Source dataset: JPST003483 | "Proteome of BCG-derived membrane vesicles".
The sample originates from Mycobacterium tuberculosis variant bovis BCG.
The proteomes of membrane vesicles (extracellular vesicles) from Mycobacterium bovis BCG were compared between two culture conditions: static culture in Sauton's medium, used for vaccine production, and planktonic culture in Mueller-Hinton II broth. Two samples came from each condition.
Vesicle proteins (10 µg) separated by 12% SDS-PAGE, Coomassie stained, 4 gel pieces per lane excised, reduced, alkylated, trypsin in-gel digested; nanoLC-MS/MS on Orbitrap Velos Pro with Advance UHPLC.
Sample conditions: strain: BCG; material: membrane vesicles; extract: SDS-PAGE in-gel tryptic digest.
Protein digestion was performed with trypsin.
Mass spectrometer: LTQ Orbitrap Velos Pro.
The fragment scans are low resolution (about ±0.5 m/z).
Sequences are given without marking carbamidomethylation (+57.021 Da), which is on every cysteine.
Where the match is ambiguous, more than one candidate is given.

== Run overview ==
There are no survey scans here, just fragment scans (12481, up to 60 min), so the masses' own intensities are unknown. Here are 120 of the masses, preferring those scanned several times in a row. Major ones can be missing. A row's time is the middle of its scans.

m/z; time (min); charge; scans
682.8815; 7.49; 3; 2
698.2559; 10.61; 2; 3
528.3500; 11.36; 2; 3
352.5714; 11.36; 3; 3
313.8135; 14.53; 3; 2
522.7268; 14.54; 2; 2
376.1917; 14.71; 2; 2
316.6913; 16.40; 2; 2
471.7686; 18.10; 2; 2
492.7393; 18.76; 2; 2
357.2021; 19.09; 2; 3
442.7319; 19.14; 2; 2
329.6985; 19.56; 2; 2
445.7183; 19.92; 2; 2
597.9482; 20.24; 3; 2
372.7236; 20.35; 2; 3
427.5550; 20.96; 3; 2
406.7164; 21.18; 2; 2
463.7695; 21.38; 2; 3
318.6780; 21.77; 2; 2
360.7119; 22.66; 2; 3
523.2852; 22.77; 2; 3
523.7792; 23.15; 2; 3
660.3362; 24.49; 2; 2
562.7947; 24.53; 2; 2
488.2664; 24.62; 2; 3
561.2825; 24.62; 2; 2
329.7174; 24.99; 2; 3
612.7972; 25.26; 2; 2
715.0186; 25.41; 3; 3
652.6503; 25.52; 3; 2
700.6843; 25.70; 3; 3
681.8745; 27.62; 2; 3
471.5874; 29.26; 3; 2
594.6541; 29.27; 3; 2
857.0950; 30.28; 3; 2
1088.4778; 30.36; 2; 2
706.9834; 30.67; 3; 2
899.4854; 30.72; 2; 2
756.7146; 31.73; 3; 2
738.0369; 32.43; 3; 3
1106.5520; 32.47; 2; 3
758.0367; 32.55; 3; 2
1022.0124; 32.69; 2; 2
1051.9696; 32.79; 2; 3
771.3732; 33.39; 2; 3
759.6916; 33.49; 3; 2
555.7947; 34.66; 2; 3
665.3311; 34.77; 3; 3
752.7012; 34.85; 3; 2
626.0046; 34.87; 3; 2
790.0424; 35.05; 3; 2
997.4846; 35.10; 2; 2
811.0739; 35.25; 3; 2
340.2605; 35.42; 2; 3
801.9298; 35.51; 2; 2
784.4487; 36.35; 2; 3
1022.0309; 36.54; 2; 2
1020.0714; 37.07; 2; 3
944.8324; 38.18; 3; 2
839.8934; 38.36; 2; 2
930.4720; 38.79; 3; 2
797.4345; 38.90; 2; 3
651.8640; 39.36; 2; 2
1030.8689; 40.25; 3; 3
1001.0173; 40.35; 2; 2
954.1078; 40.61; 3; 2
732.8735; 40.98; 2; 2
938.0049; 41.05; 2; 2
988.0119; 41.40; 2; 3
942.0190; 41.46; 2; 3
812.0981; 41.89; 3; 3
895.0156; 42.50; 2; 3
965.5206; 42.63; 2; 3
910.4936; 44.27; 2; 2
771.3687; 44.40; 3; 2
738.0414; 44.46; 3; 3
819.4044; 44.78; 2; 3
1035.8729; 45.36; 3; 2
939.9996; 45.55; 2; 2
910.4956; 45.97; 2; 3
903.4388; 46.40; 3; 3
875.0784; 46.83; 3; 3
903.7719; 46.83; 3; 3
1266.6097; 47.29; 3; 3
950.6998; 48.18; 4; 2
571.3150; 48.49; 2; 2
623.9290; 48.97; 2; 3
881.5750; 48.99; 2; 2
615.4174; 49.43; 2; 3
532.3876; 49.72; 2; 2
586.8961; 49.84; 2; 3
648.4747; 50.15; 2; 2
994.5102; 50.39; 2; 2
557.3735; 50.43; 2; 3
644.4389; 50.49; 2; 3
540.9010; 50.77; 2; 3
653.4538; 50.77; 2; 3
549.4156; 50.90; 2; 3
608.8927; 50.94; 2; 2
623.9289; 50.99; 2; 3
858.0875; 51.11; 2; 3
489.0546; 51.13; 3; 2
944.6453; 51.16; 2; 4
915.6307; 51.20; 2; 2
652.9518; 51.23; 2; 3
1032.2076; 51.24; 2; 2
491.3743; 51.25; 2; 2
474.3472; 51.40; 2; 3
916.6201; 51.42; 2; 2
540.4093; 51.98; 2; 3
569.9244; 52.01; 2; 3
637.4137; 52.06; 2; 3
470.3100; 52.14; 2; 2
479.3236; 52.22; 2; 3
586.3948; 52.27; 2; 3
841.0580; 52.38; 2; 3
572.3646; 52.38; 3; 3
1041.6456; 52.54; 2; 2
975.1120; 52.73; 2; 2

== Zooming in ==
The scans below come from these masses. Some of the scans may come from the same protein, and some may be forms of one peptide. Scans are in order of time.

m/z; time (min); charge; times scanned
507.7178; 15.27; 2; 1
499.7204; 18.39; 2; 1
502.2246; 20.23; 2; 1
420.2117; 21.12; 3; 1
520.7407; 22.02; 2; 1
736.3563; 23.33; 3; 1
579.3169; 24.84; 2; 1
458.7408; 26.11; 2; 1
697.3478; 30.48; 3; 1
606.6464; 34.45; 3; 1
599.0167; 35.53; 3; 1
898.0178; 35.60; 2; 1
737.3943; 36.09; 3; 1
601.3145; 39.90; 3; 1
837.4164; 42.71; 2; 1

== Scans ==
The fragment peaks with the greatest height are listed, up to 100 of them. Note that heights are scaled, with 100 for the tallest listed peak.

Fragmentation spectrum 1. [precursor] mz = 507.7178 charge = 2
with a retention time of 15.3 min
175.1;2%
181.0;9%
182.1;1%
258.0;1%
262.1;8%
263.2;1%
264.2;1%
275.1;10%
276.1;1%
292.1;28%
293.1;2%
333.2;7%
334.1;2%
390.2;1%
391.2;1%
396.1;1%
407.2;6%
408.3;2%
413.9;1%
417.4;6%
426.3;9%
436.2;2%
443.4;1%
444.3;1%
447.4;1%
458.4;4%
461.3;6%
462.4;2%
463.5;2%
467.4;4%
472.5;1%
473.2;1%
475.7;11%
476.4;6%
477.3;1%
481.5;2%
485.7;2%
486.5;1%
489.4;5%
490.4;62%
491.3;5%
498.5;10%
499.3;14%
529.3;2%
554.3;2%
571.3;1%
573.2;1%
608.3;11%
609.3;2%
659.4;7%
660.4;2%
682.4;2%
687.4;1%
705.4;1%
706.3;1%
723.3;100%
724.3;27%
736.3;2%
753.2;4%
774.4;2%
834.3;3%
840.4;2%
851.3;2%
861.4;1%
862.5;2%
Peptide matches:
1. YQDM(ox)QASR (confident)
From: DNA translocase FtsK (ftsK, P9WNA3)
Labelled peaks:
262.1 → y2
333.2 → y3
461.3 → y4
608.3 → y5
723.3 → y6
426.3 → y7++
292.1 → b2
407.2 → b3
554.3 → b4
753.2 → b6
834.3 → y7-NH3
275.1 → b2-NH3
498.5 → precursor-H2O++
408.3 → b3 iso1
462.4 → y4 iso1
609.3 → y5 iso1
724.3 → y6 iso1

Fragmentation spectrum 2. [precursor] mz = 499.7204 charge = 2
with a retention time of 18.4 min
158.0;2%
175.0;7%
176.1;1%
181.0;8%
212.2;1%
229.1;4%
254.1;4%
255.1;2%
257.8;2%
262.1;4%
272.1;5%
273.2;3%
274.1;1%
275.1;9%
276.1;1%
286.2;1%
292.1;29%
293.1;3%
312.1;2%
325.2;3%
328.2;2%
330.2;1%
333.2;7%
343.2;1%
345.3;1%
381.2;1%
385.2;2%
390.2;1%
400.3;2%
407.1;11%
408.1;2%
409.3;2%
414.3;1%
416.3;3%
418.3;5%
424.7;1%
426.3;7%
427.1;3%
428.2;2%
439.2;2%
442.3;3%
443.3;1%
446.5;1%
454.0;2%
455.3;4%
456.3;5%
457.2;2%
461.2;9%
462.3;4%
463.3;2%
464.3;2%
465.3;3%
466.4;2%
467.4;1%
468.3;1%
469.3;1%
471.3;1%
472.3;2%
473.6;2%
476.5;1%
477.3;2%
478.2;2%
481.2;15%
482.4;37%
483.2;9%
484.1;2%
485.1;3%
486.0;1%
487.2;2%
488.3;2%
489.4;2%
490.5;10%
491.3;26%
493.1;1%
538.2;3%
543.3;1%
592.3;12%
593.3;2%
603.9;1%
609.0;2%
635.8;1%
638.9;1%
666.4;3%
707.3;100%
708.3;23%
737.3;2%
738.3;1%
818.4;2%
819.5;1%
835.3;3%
Compared with scan 1, this peptide measures about 15.99 Da lighter. Shared peaks include scan 1's b2, b3, y2, y3 and y4. Moved by the same mass: that scan's b4 to 538.2, b6 to 737.3, y5 to 592.3, y6 to 707.3.
Peptide matches:
1. YQDMQASR (confident)
From: DNA translocase FtsK (ftsK, P9WNA3)
Labelled peaks:
175.0 → y1
262.1 → y2
333.2 → y3
461.2 → y4
592.3 → y5
707.3 → y6
835.3 → y7
292.1 → b2
407.1 → b3
538.2 → b4
666.4 → b5
737.3 → b6
818.4 → y7-NH3
275.1 → b2-NH3
490.5 → precursor-H2O++
408.1 → b3 iso1
462.3 → y4 iso1
593.3 → y5 iso1
708.3 → y6 iso1
738.3 → b6 iso1
819.5 → y7-NH3 iso1

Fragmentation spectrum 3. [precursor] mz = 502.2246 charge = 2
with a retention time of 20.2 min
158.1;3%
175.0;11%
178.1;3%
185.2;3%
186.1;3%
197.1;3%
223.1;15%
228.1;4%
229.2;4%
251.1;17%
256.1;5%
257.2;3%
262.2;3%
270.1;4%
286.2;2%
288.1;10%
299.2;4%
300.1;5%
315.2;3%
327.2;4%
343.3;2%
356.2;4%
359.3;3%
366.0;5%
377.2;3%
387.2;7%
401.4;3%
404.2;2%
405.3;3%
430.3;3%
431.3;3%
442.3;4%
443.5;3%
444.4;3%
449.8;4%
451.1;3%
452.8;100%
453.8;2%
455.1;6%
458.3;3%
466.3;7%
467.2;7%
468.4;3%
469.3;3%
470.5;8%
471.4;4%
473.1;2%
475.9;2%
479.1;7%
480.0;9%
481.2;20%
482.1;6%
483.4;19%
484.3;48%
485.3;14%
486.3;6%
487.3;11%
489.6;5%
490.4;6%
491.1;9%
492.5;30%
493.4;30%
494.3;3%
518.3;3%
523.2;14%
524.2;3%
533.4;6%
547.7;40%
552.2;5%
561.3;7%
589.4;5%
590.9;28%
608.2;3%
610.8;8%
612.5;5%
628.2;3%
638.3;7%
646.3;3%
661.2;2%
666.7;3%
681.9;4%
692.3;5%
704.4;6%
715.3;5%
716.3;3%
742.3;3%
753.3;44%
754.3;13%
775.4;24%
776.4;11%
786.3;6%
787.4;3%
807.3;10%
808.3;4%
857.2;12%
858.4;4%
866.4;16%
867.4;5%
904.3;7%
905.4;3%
Peptide matches:
1. HIDDFNDK (confident)
From: DNA translocase FtsK (ftsK, P9WNA3)
Labelled peaks:
523.2 → y4
638.3 → y5
753.3 → y6
866.4 → y7
251.1 → b2
481.2 → b4
628.2 → b5
742.3 → b6
857.2 → b7
223.1 → a2
493.4 → precursor-H2O++
482.1 → b4 iso1
524.2 → y4 iso1
754.3 → y6 iso1
858.4 → b7 iso1
867.4 → y7 iso1

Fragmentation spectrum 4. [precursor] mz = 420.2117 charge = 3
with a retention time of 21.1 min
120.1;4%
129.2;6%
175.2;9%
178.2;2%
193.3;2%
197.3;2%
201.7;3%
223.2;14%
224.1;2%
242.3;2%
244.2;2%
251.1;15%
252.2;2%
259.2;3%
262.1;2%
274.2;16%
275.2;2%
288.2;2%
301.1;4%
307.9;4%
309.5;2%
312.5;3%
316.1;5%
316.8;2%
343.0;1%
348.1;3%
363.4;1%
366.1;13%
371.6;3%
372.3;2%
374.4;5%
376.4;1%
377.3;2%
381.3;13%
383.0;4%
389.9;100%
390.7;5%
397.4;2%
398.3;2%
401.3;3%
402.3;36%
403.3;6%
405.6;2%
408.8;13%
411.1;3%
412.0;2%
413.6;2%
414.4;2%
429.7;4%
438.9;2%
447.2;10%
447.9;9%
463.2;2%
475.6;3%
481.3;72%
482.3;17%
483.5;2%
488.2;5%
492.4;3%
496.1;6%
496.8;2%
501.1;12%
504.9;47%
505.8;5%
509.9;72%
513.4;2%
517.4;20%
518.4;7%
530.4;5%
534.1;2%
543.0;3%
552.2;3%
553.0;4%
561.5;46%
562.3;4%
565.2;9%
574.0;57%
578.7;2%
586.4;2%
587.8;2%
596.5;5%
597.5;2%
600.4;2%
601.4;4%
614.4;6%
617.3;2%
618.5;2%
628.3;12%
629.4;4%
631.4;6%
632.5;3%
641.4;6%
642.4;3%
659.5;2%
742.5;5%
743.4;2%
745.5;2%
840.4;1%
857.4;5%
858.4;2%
Compared with scan 3, the neutral mass is about 255.18 Da heavier. The peaks in common include that scan's b2, b4, b5, b6 and b7.
Peptide matches:
1. HIDDFNDKVR (confident)
From: DNA translocase FtsK (ftsK, P9WNA3)
Labelled peaks:
175.2 → y1
274.2 → y2
402.3 → y3
517.4 → y4
631.4 → y5
389.9 → y6++
447.2 → y7++
504.9 → y8++
561.5 → y9++
251.1 → b2
366.1 → b3
481.3 → b4
628.3 → b5
742.5 → b6
857.4 → b7
223.2 → a2
120.1 → F immonium
403.3 → y3 iso1
482.3 → b4 iso1
518.4 → y4 iso1
629.4 → b5 iso1
632.5 → y5 iso1
743.4 → b6 iso1
858.4 → b7 iso1

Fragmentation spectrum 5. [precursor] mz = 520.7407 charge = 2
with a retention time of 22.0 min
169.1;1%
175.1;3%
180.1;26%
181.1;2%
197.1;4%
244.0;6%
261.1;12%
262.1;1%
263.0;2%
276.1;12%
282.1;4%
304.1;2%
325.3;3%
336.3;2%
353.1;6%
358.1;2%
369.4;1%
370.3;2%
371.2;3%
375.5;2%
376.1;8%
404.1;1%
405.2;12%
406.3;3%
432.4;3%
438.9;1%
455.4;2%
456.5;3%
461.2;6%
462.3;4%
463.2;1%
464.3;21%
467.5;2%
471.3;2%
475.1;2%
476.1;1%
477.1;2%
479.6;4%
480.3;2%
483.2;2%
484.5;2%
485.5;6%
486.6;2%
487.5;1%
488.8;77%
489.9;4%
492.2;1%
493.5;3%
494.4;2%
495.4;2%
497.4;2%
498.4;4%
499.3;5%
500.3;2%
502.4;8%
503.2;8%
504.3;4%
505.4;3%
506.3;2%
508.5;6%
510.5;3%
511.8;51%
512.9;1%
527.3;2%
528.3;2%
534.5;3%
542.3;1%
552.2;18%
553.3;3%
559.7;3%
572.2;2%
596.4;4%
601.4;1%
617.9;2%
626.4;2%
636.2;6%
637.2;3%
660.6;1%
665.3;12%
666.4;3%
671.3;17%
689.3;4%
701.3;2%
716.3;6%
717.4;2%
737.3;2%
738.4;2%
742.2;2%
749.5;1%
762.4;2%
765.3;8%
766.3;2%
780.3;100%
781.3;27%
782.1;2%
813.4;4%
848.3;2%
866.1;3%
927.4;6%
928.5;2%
Peptide matches:
1. LM(ox)DLM(ox)ETR (confident)
From: DNA translocase FtsK (ftsK, P9WNA3)
Labelled peaks:
175.1 → y1
276.1 → y2
405.2 → y3
552.2 → y4
665.3 → y5
780.3 → y6
927.4 → y7
464.3 → y7++
261.1 → b2
376.1 → b3
636.2 → b5
765.3 → b6
461.2 → a4
737.3 → a6
511.8 → precursor-H2O++
406.3 → y3 iso1
553.3 → y4 iso1
637.2 → b5 iso1
666.4 → y5 iso1
766.3 → b6 iso1
781.3 → y6 iso1
928.5 → y7 iso1

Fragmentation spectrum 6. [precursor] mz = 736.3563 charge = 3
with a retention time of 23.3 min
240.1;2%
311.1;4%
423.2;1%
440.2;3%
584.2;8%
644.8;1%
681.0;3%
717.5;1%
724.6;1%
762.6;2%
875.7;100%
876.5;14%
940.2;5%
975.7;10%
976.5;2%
Peptide matches:
1. EQAEPEYTEGVTTAKPTAER (probable)
From: DNA translocase FtsK (ftsK, P9WNA3)
Labelled peaks:
681.0 → y13++
762.6 → y14++
875.7 → y16++
584.2 → y16+++
940.2 → y17++
975.7 → y18++
311.1 → b3-H2O
440.2 → b4-H2O

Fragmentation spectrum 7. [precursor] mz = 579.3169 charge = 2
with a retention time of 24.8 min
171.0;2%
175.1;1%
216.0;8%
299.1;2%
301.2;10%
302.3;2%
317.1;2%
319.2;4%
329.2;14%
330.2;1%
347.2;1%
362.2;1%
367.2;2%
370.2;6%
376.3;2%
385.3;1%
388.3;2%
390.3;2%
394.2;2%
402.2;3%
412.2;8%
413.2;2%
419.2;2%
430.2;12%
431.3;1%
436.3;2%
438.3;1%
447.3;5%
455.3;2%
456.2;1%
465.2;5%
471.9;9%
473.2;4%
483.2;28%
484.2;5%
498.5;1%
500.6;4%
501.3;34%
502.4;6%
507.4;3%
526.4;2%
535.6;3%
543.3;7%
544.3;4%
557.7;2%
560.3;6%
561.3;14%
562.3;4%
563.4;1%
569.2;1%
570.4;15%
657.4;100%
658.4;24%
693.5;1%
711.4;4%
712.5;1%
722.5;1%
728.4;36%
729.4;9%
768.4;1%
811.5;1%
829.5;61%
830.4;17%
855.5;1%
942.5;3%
Peptide matches:
1. SGAITAPLGSQR (confident)
From: DNA translocase FtsK (ftsK, P9WNA3)
Labelled peaks:
447.3 → y4
560.3 → y5
657.4 → y6
728.4 → y7
829.5 → y8
942.5 → y9
471.9 → y9++
507.4 → y10++
216.0 → b3
329.2 → b4
430.2 → b5
501.3 → b6
543.3 → y5-NH3
412.2 → b5-H2O
483.2 → b6-H2O
301.2 → a4
402.2 → a5
473.2 → a6
570.4 → precursor-H2O++
431.3 → b5 iso1
484.2 → b6-H2O iso1
502.4 → b6 iso1
658.4 → y6 iso1
729.4 → y7 iso1
830.4 → y8 iso1

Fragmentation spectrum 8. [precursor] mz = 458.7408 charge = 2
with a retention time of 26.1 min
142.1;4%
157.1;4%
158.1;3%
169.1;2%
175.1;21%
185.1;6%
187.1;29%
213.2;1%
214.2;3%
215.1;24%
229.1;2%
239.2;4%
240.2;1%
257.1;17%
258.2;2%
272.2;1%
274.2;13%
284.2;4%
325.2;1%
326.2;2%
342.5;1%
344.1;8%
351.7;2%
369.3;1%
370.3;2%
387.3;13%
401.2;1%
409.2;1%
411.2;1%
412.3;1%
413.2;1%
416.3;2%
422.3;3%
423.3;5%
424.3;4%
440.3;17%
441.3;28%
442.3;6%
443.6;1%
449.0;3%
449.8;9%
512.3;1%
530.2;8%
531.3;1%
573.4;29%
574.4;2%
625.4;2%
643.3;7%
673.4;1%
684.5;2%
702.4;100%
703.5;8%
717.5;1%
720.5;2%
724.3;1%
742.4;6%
Peptide matches:
1. DVEDAIVR (confident)
From: DNA translocase FtsK (ftsK, P9WNA3)
Labelled peaks:
175.1 → y1
274.2 → y2
387.3 → y3
573.4 → y5
702.4 → y6
351.7 → y6++
215.1 → b2
344.1 → b3
530.2 → b5
643.3 → b6
742.4 → b7
157.1 → y1-H2O
257.1 → y2-NH3
370.3 → y3-NH3
440.3 → y4-H2O
441.3 → y4-NH3
187.1 → a2
449.8 → precursor-H2O++
442.3 → y4-NH3 iso1
531.3 → b5 iso1
574.4 → y5 iso1
703.5 → y6 iso1

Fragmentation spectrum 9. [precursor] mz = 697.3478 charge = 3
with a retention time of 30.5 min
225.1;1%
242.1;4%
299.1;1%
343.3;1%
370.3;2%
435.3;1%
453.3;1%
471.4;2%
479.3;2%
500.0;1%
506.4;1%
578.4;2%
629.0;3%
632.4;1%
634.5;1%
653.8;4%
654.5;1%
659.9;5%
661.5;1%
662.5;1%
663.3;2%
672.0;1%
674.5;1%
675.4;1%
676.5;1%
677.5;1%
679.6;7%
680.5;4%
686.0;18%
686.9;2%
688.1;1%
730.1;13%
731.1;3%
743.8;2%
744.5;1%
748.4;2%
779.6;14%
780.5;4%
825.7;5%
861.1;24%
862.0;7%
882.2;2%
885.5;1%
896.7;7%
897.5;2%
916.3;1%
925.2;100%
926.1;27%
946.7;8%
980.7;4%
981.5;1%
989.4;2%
Peptide matches:
1. LQGAYVSDEEIHAVVTACK (confident)
From: DNA translocase FtsK (ftsK, P9WNA3)
Labelled peaks:
629.0 → y11++
686.0 → y12++
730.1 → y13++
779.6 → y14++
861.1 → y15++
896.7 → y16++
925.2 → y17++
659.9 → y18+++
242.1 → b2

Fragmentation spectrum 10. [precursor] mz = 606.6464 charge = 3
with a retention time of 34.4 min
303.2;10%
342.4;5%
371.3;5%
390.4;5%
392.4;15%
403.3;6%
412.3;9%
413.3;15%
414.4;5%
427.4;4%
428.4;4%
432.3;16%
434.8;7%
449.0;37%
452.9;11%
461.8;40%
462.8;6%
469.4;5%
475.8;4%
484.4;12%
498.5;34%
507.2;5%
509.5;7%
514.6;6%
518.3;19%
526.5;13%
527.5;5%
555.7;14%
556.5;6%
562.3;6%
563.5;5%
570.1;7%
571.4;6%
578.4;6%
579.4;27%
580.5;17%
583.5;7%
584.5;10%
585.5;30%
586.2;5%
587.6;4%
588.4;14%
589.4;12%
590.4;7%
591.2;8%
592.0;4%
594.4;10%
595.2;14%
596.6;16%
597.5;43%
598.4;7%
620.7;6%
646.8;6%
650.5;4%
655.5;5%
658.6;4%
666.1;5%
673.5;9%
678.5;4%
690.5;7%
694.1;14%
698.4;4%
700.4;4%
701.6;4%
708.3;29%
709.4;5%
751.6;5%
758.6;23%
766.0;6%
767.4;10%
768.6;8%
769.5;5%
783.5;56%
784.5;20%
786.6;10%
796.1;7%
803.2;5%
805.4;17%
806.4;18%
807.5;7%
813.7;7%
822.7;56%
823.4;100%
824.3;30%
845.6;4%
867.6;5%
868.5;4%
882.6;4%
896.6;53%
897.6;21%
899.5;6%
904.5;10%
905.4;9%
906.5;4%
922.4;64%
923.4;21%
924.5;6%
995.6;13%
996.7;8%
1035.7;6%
Peptide matches:
1. KAAAALAWLVDEM(ox)EQR (confident)
From: DNA translocase FtsK (ftsK, P9WNA3)
Labelled peaks:
303.2 → y2
432.3 → y3
708.3 → y5
823.4 → y6
412.3 → y6++
922.4 → y7
461.8 → y7++
518.3 → y8++
845.6 → y15++
342.4 → b4
413.3 → b5
526.5 → b6
597.5 → b7
783.5 → b8
392.4 → b8++
896.6 → b9
449.0 → b9++
995.6 → b10
498.5 → b10++
694.1 → b13++
758.6 → b14++
822.7 → b15++
805.4 → y6-H2O
806.4 → y6-NH3
579.4 → y4 or b7-H2O
414.4 → b5 iso1
527.5 → b6 iso1
598.4 → b7 iso1
709.4 → y5 iso1
784.5 → b8 iso1
807.5 → y6-NH3 iso1
824.3 → y6 iso1
897.6 → b9 iso1
923.4 → y7 iso1
996.7 → b10 iso1

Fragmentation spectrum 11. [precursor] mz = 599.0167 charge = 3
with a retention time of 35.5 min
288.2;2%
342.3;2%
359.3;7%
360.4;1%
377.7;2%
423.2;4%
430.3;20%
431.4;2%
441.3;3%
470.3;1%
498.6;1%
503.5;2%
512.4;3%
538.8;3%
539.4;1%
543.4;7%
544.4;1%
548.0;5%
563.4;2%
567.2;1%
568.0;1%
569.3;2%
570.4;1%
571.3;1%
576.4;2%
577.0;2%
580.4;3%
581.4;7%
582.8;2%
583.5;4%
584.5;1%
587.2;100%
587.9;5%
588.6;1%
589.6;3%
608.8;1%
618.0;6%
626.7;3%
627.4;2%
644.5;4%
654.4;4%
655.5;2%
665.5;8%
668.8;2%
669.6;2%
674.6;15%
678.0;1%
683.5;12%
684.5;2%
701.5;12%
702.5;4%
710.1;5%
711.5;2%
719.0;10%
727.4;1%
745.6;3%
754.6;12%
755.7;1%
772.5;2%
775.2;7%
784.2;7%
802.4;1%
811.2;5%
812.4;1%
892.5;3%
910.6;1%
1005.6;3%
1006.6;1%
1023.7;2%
Peptide matches:
1. EVLVKPDELAGTLAAIR (confident)
From: DNA translocase FtsK (ftsK, P9WNA3)
Labelled peaks:
288.2 → y2
359.3 → y3
430.3 → y4
543.4 → y5
644.5 → y6
701.5 → y7
772.5 → y8
784.2 → y15++
441.3 → b4
512.4 → b9++
548.0 → b10++
754.6 → b15++
423.2 → b4-H2O
892.5 → b8-H2O
1005.6 → b9-H2O
674.6 → b13-H2O++
683.5 → b13++ or y7-H2O
360.4 → y3 iso1
431.4 → y4 iso1
544.4 → y5 iso1
702.5 → y7 iso1
1006.6 → b9-H2O iso1

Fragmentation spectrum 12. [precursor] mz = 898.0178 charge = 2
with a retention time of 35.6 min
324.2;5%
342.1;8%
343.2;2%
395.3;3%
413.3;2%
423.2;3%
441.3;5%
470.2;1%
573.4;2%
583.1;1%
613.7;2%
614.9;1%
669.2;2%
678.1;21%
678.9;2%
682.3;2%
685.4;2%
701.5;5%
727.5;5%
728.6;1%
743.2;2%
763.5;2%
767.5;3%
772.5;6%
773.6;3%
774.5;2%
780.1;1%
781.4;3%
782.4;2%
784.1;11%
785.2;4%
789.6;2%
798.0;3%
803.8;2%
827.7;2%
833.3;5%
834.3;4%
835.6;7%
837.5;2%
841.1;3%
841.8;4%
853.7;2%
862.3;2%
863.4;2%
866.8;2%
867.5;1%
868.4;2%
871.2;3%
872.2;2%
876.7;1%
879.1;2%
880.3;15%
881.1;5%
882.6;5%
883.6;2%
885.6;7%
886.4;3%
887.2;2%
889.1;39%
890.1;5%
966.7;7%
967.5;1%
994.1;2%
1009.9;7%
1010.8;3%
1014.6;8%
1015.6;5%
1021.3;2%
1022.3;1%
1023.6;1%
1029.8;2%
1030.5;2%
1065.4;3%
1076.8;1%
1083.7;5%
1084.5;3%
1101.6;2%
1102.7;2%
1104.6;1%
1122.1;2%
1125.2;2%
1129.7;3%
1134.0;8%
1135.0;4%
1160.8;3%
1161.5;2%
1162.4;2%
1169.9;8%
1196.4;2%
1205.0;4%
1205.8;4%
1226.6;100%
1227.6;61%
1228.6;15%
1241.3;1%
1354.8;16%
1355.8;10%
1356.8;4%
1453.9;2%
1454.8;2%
Same neutral mass as scan 11, at another charge and at about the same time. Recurring here: scan 11's b4, y7, y8 and y15++.
Peptide matches:
1. EVLVKPDELAGTLAAIR (confident)
From: DNA translocase FtsK (ftsK, P9WNA3)
Labelled peaks:
701.5 → y7
772.5 → y8
885.6 → y9
1014.6 → y10
1129.7 → y11
1226.6 → y12
1354.8 → y13
678.1 → y13++
1453.9 → y14
727.5 → y14++
784.1 → y15++
441.3 → b4
781.4 → b7
324.2 → b3-H2O
763.5 → b7-H2O
882.6 → a8
889.1 → precursor-H2O++
773.6 → y8 iso1
886.4 → y9 iso1
1015.6 → y10 iso1
1227.6 → y12 iso1
1355.8 → y13 iso1
1454.8 → y14 iso1

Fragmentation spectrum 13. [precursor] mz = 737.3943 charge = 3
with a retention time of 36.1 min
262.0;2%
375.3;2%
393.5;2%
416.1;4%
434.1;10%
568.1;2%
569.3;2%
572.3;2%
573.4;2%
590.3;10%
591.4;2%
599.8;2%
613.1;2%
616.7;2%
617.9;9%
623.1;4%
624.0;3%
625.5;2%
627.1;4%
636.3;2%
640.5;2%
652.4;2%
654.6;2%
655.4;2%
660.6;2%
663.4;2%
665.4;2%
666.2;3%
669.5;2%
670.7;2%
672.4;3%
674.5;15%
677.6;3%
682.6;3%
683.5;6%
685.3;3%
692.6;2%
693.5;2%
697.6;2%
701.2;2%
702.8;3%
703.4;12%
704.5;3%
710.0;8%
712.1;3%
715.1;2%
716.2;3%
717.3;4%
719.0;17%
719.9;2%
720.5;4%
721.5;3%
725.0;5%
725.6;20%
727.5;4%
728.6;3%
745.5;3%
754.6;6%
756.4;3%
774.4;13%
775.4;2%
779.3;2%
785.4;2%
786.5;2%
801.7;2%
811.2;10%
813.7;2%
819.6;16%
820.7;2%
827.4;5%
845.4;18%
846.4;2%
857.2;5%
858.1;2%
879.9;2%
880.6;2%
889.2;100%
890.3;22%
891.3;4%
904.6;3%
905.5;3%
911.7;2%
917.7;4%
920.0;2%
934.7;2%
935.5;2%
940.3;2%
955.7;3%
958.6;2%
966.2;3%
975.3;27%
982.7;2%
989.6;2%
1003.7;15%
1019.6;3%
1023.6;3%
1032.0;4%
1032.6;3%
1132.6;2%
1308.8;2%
Relative to scan 11, the neutral mass is about 415.13 Da heavier. Recurring here: that scan's b15++. Shifted by that mass: scan 11's y2 to 703.4 (y7 here), y3 to 774.4 (y8 here), y4 to 845.4 (y9 here).
Peptide matches:
1. EVLVKPDELAGTLAAIRGDGGE (confident)
From: DNA translocase FtsK (ftsK, P9WNA3)
Labelled peaks:
434.1 → y5
590.3 → y6
703.4 → y7
774.4 → y8
845.4 → y9
1023.6 → b9
627.1 → b12++
683.5 → b13++
719.0 → b14++
754.6 → b15++
811.2 → b16++
889.2 → b17++
917.7 → b18++
975.3 → b19++
1003.7 → b20++
685.3 → y7-H2O
756.4 → y8-H2O
827.4 → y9-H2O
674.5 → b13-H2O++
617.9 → b12-H2O++ or y19-H2O+++
591.4 → y6 iso1
704.5 → y7 iso1
775.4 → y8 iso1
846.4 → y9 iso1

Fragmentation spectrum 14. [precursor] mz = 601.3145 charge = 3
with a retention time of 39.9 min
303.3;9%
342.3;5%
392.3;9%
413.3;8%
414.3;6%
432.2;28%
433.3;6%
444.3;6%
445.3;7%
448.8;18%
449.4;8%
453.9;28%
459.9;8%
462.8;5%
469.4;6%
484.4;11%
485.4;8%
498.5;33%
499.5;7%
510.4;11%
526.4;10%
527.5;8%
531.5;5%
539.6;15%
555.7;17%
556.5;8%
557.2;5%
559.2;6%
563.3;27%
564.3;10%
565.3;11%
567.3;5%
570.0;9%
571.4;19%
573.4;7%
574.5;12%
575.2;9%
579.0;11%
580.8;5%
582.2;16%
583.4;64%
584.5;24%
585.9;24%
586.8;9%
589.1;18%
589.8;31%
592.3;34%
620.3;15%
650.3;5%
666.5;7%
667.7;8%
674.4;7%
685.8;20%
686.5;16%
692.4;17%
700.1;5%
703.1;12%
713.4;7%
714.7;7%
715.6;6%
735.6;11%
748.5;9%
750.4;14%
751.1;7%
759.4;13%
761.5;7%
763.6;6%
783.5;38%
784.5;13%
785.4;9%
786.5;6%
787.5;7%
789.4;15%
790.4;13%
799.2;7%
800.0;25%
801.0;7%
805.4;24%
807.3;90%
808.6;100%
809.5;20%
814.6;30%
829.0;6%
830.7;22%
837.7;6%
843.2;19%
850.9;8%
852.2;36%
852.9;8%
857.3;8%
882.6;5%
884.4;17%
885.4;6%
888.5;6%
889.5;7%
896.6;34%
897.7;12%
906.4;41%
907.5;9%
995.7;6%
Against scan 10, this peptide measures about 16.00 Da lighter. The peaks in common include that scan's b8, b8++, b9, b9++, b10, b10++, y2 and y3. Shifted by that mass, divided by the ion's charge: scan 10's b13++ to 685.8, b14++ to 750.4, b15++ to 814.6, y5 to 692.4, y6 to 807.3.
Peptide matches:
1. KAAAALAWLVDEMEQR (confident)
From: DNA translocase FtsK (ftsK, P9WNA3)
Labelled peaks:
303.3 → y2
432.2 → y3
563.3 → y4
692.4 → y5
807.3 → y6
906.4 → y7
453.9 → y7++
510.4 → y8++
342.3 → b4
413.3 → b5
526.4 → b6
783.5 → b8
392.3 → b8++
896.6 → b9
448.8 → b9++
995.7 → b10
498.5 → b10++
620.3 → b12++
685.8 → b13++
750.4 → b14++
814.6 → b15++
433.3 → y3 iso1
564.3 → y4 iso1
784.5 → b8 iso1
897.7 → b9 iso1
907.5 → y7 iso1

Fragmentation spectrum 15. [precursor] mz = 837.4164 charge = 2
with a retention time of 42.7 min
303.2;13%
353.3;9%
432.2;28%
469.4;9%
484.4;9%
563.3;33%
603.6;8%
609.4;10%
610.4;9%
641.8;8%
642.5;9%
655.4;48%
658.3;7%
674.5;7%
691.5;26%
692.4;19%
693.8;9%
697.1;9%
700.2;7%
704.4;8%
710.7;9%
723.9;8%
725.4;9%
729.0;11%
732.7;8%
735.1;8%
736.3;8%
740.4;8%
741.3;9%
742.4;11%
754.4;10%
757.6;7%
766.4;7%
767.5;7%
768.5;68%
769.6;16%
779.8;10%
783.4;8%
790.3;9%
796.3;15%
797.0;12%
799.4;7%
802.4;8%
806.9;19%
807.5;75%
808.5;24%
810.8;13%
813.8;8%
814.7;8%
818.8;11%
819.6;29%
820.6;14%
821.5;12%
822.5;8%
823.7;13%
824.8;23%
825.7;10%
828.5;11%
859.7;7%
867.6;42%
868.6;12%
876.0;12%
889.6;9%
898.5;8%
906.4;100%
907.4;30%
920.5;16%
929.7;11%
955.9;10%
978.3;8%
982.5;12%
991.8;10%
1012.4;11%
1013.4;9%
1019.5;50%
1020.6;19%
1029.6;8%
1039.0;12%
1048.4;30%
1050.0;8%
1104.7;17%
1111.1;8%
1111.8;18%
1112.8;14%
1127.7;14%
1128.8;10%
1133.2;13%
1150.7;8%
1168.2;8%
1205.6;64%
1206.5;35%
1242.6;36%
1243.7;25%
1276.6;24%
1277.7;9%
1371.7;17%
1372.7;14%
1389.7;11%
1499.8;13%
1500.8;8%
Compared with scan 14, the neutral mass is about 128.10 Da lighter. Shared peaks include that scan's y2, y3, y4, y5, y6 and y7. Moved by the same mass: that scan's b8 to 655.4 (b7 here), b9 to 768.5 (b8 here), b10 to 867.6 (b9 here).
Peptide matches:
1. AAAALAWLVDEMEQR (confident)
From: DNA translocase FtsK (ftsK, P9WNA3)
Labelled peaks:
303.2 → y2
432.2 → y3
563.3 → y4
692.4 → y5
807.5 → y6
906.4 → y7
1019.5 → y8
1205.6 → y9
1276.6 → y10
1389.7 → y11
766.4 → y13++
469.4 → b6
655.4 → b7
768.5 → b8
867.6 → b9
982.5 → b10
1242.6 → b12
1371.7 → b13
1499.8 → b14
790.3 → y6-NH3
757.6 → y13-H2O++
740.4 → a8
828.5 → precursor-H2O++
769.6 → b8 iso1
808.5 → y6 iso1
868.6 → b9 iso1
907.4 → y7 iso1
1020.6 → y8 iso1
1206.5 → y9 iso1
1243.7 → b12 iso1
1277.7 → y10 iso1
1500.8 → b14 iso1

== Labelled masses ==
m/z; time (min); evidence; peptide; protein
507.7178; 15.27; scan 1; YQDM(ox)QASR; ftsK
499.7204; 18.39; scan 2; YQDMQASR; ftsK
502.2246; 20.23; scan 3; HIDDFNDK; ftsK
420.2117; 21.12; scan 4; HIDDFNDKVR; ftsK
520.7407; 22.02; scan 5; LM(ox)DLM(ox)ETR; ftsK
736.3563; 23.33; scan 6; EQAEPEYTEGVTTAKPTAER; ftsK
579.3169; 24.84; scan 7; SGAITAPLGSQR; ftsK
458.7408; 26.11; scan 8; DVEDAIVR; ftsK
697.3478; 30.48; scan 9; LQGAYVSDEEIHAVVTACK; ftsK
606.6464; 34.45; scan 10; KAAAALAWLVDEM(ox)EQR; ftsK
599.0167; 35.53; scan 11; EVLVKPDELAGTLAAIR; ftsK
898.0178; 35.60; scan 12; EVLVKPDELAGTLAAIR; ftsK
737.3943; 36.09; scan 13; EVLVKPDELAGTLAAIRGDGGE; ftsK
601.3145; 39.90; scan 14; KAAAALAWLVDEMEQR; ftsK
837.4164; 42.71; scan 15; AAAALAWLVDEMEQR; ftsK

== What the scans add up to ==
- Scans 1, 2, 3, 4, 5, 6, 7, 8, 9, 10, 11, 12, 13, 14 and 15: 12 peptides of DNA translocase FtsK (ftsK, P9WNA3). These scans cover residues 550-573, 576-597, 622-629, 706-744, 790-797 and 810-831 of its 831 residues.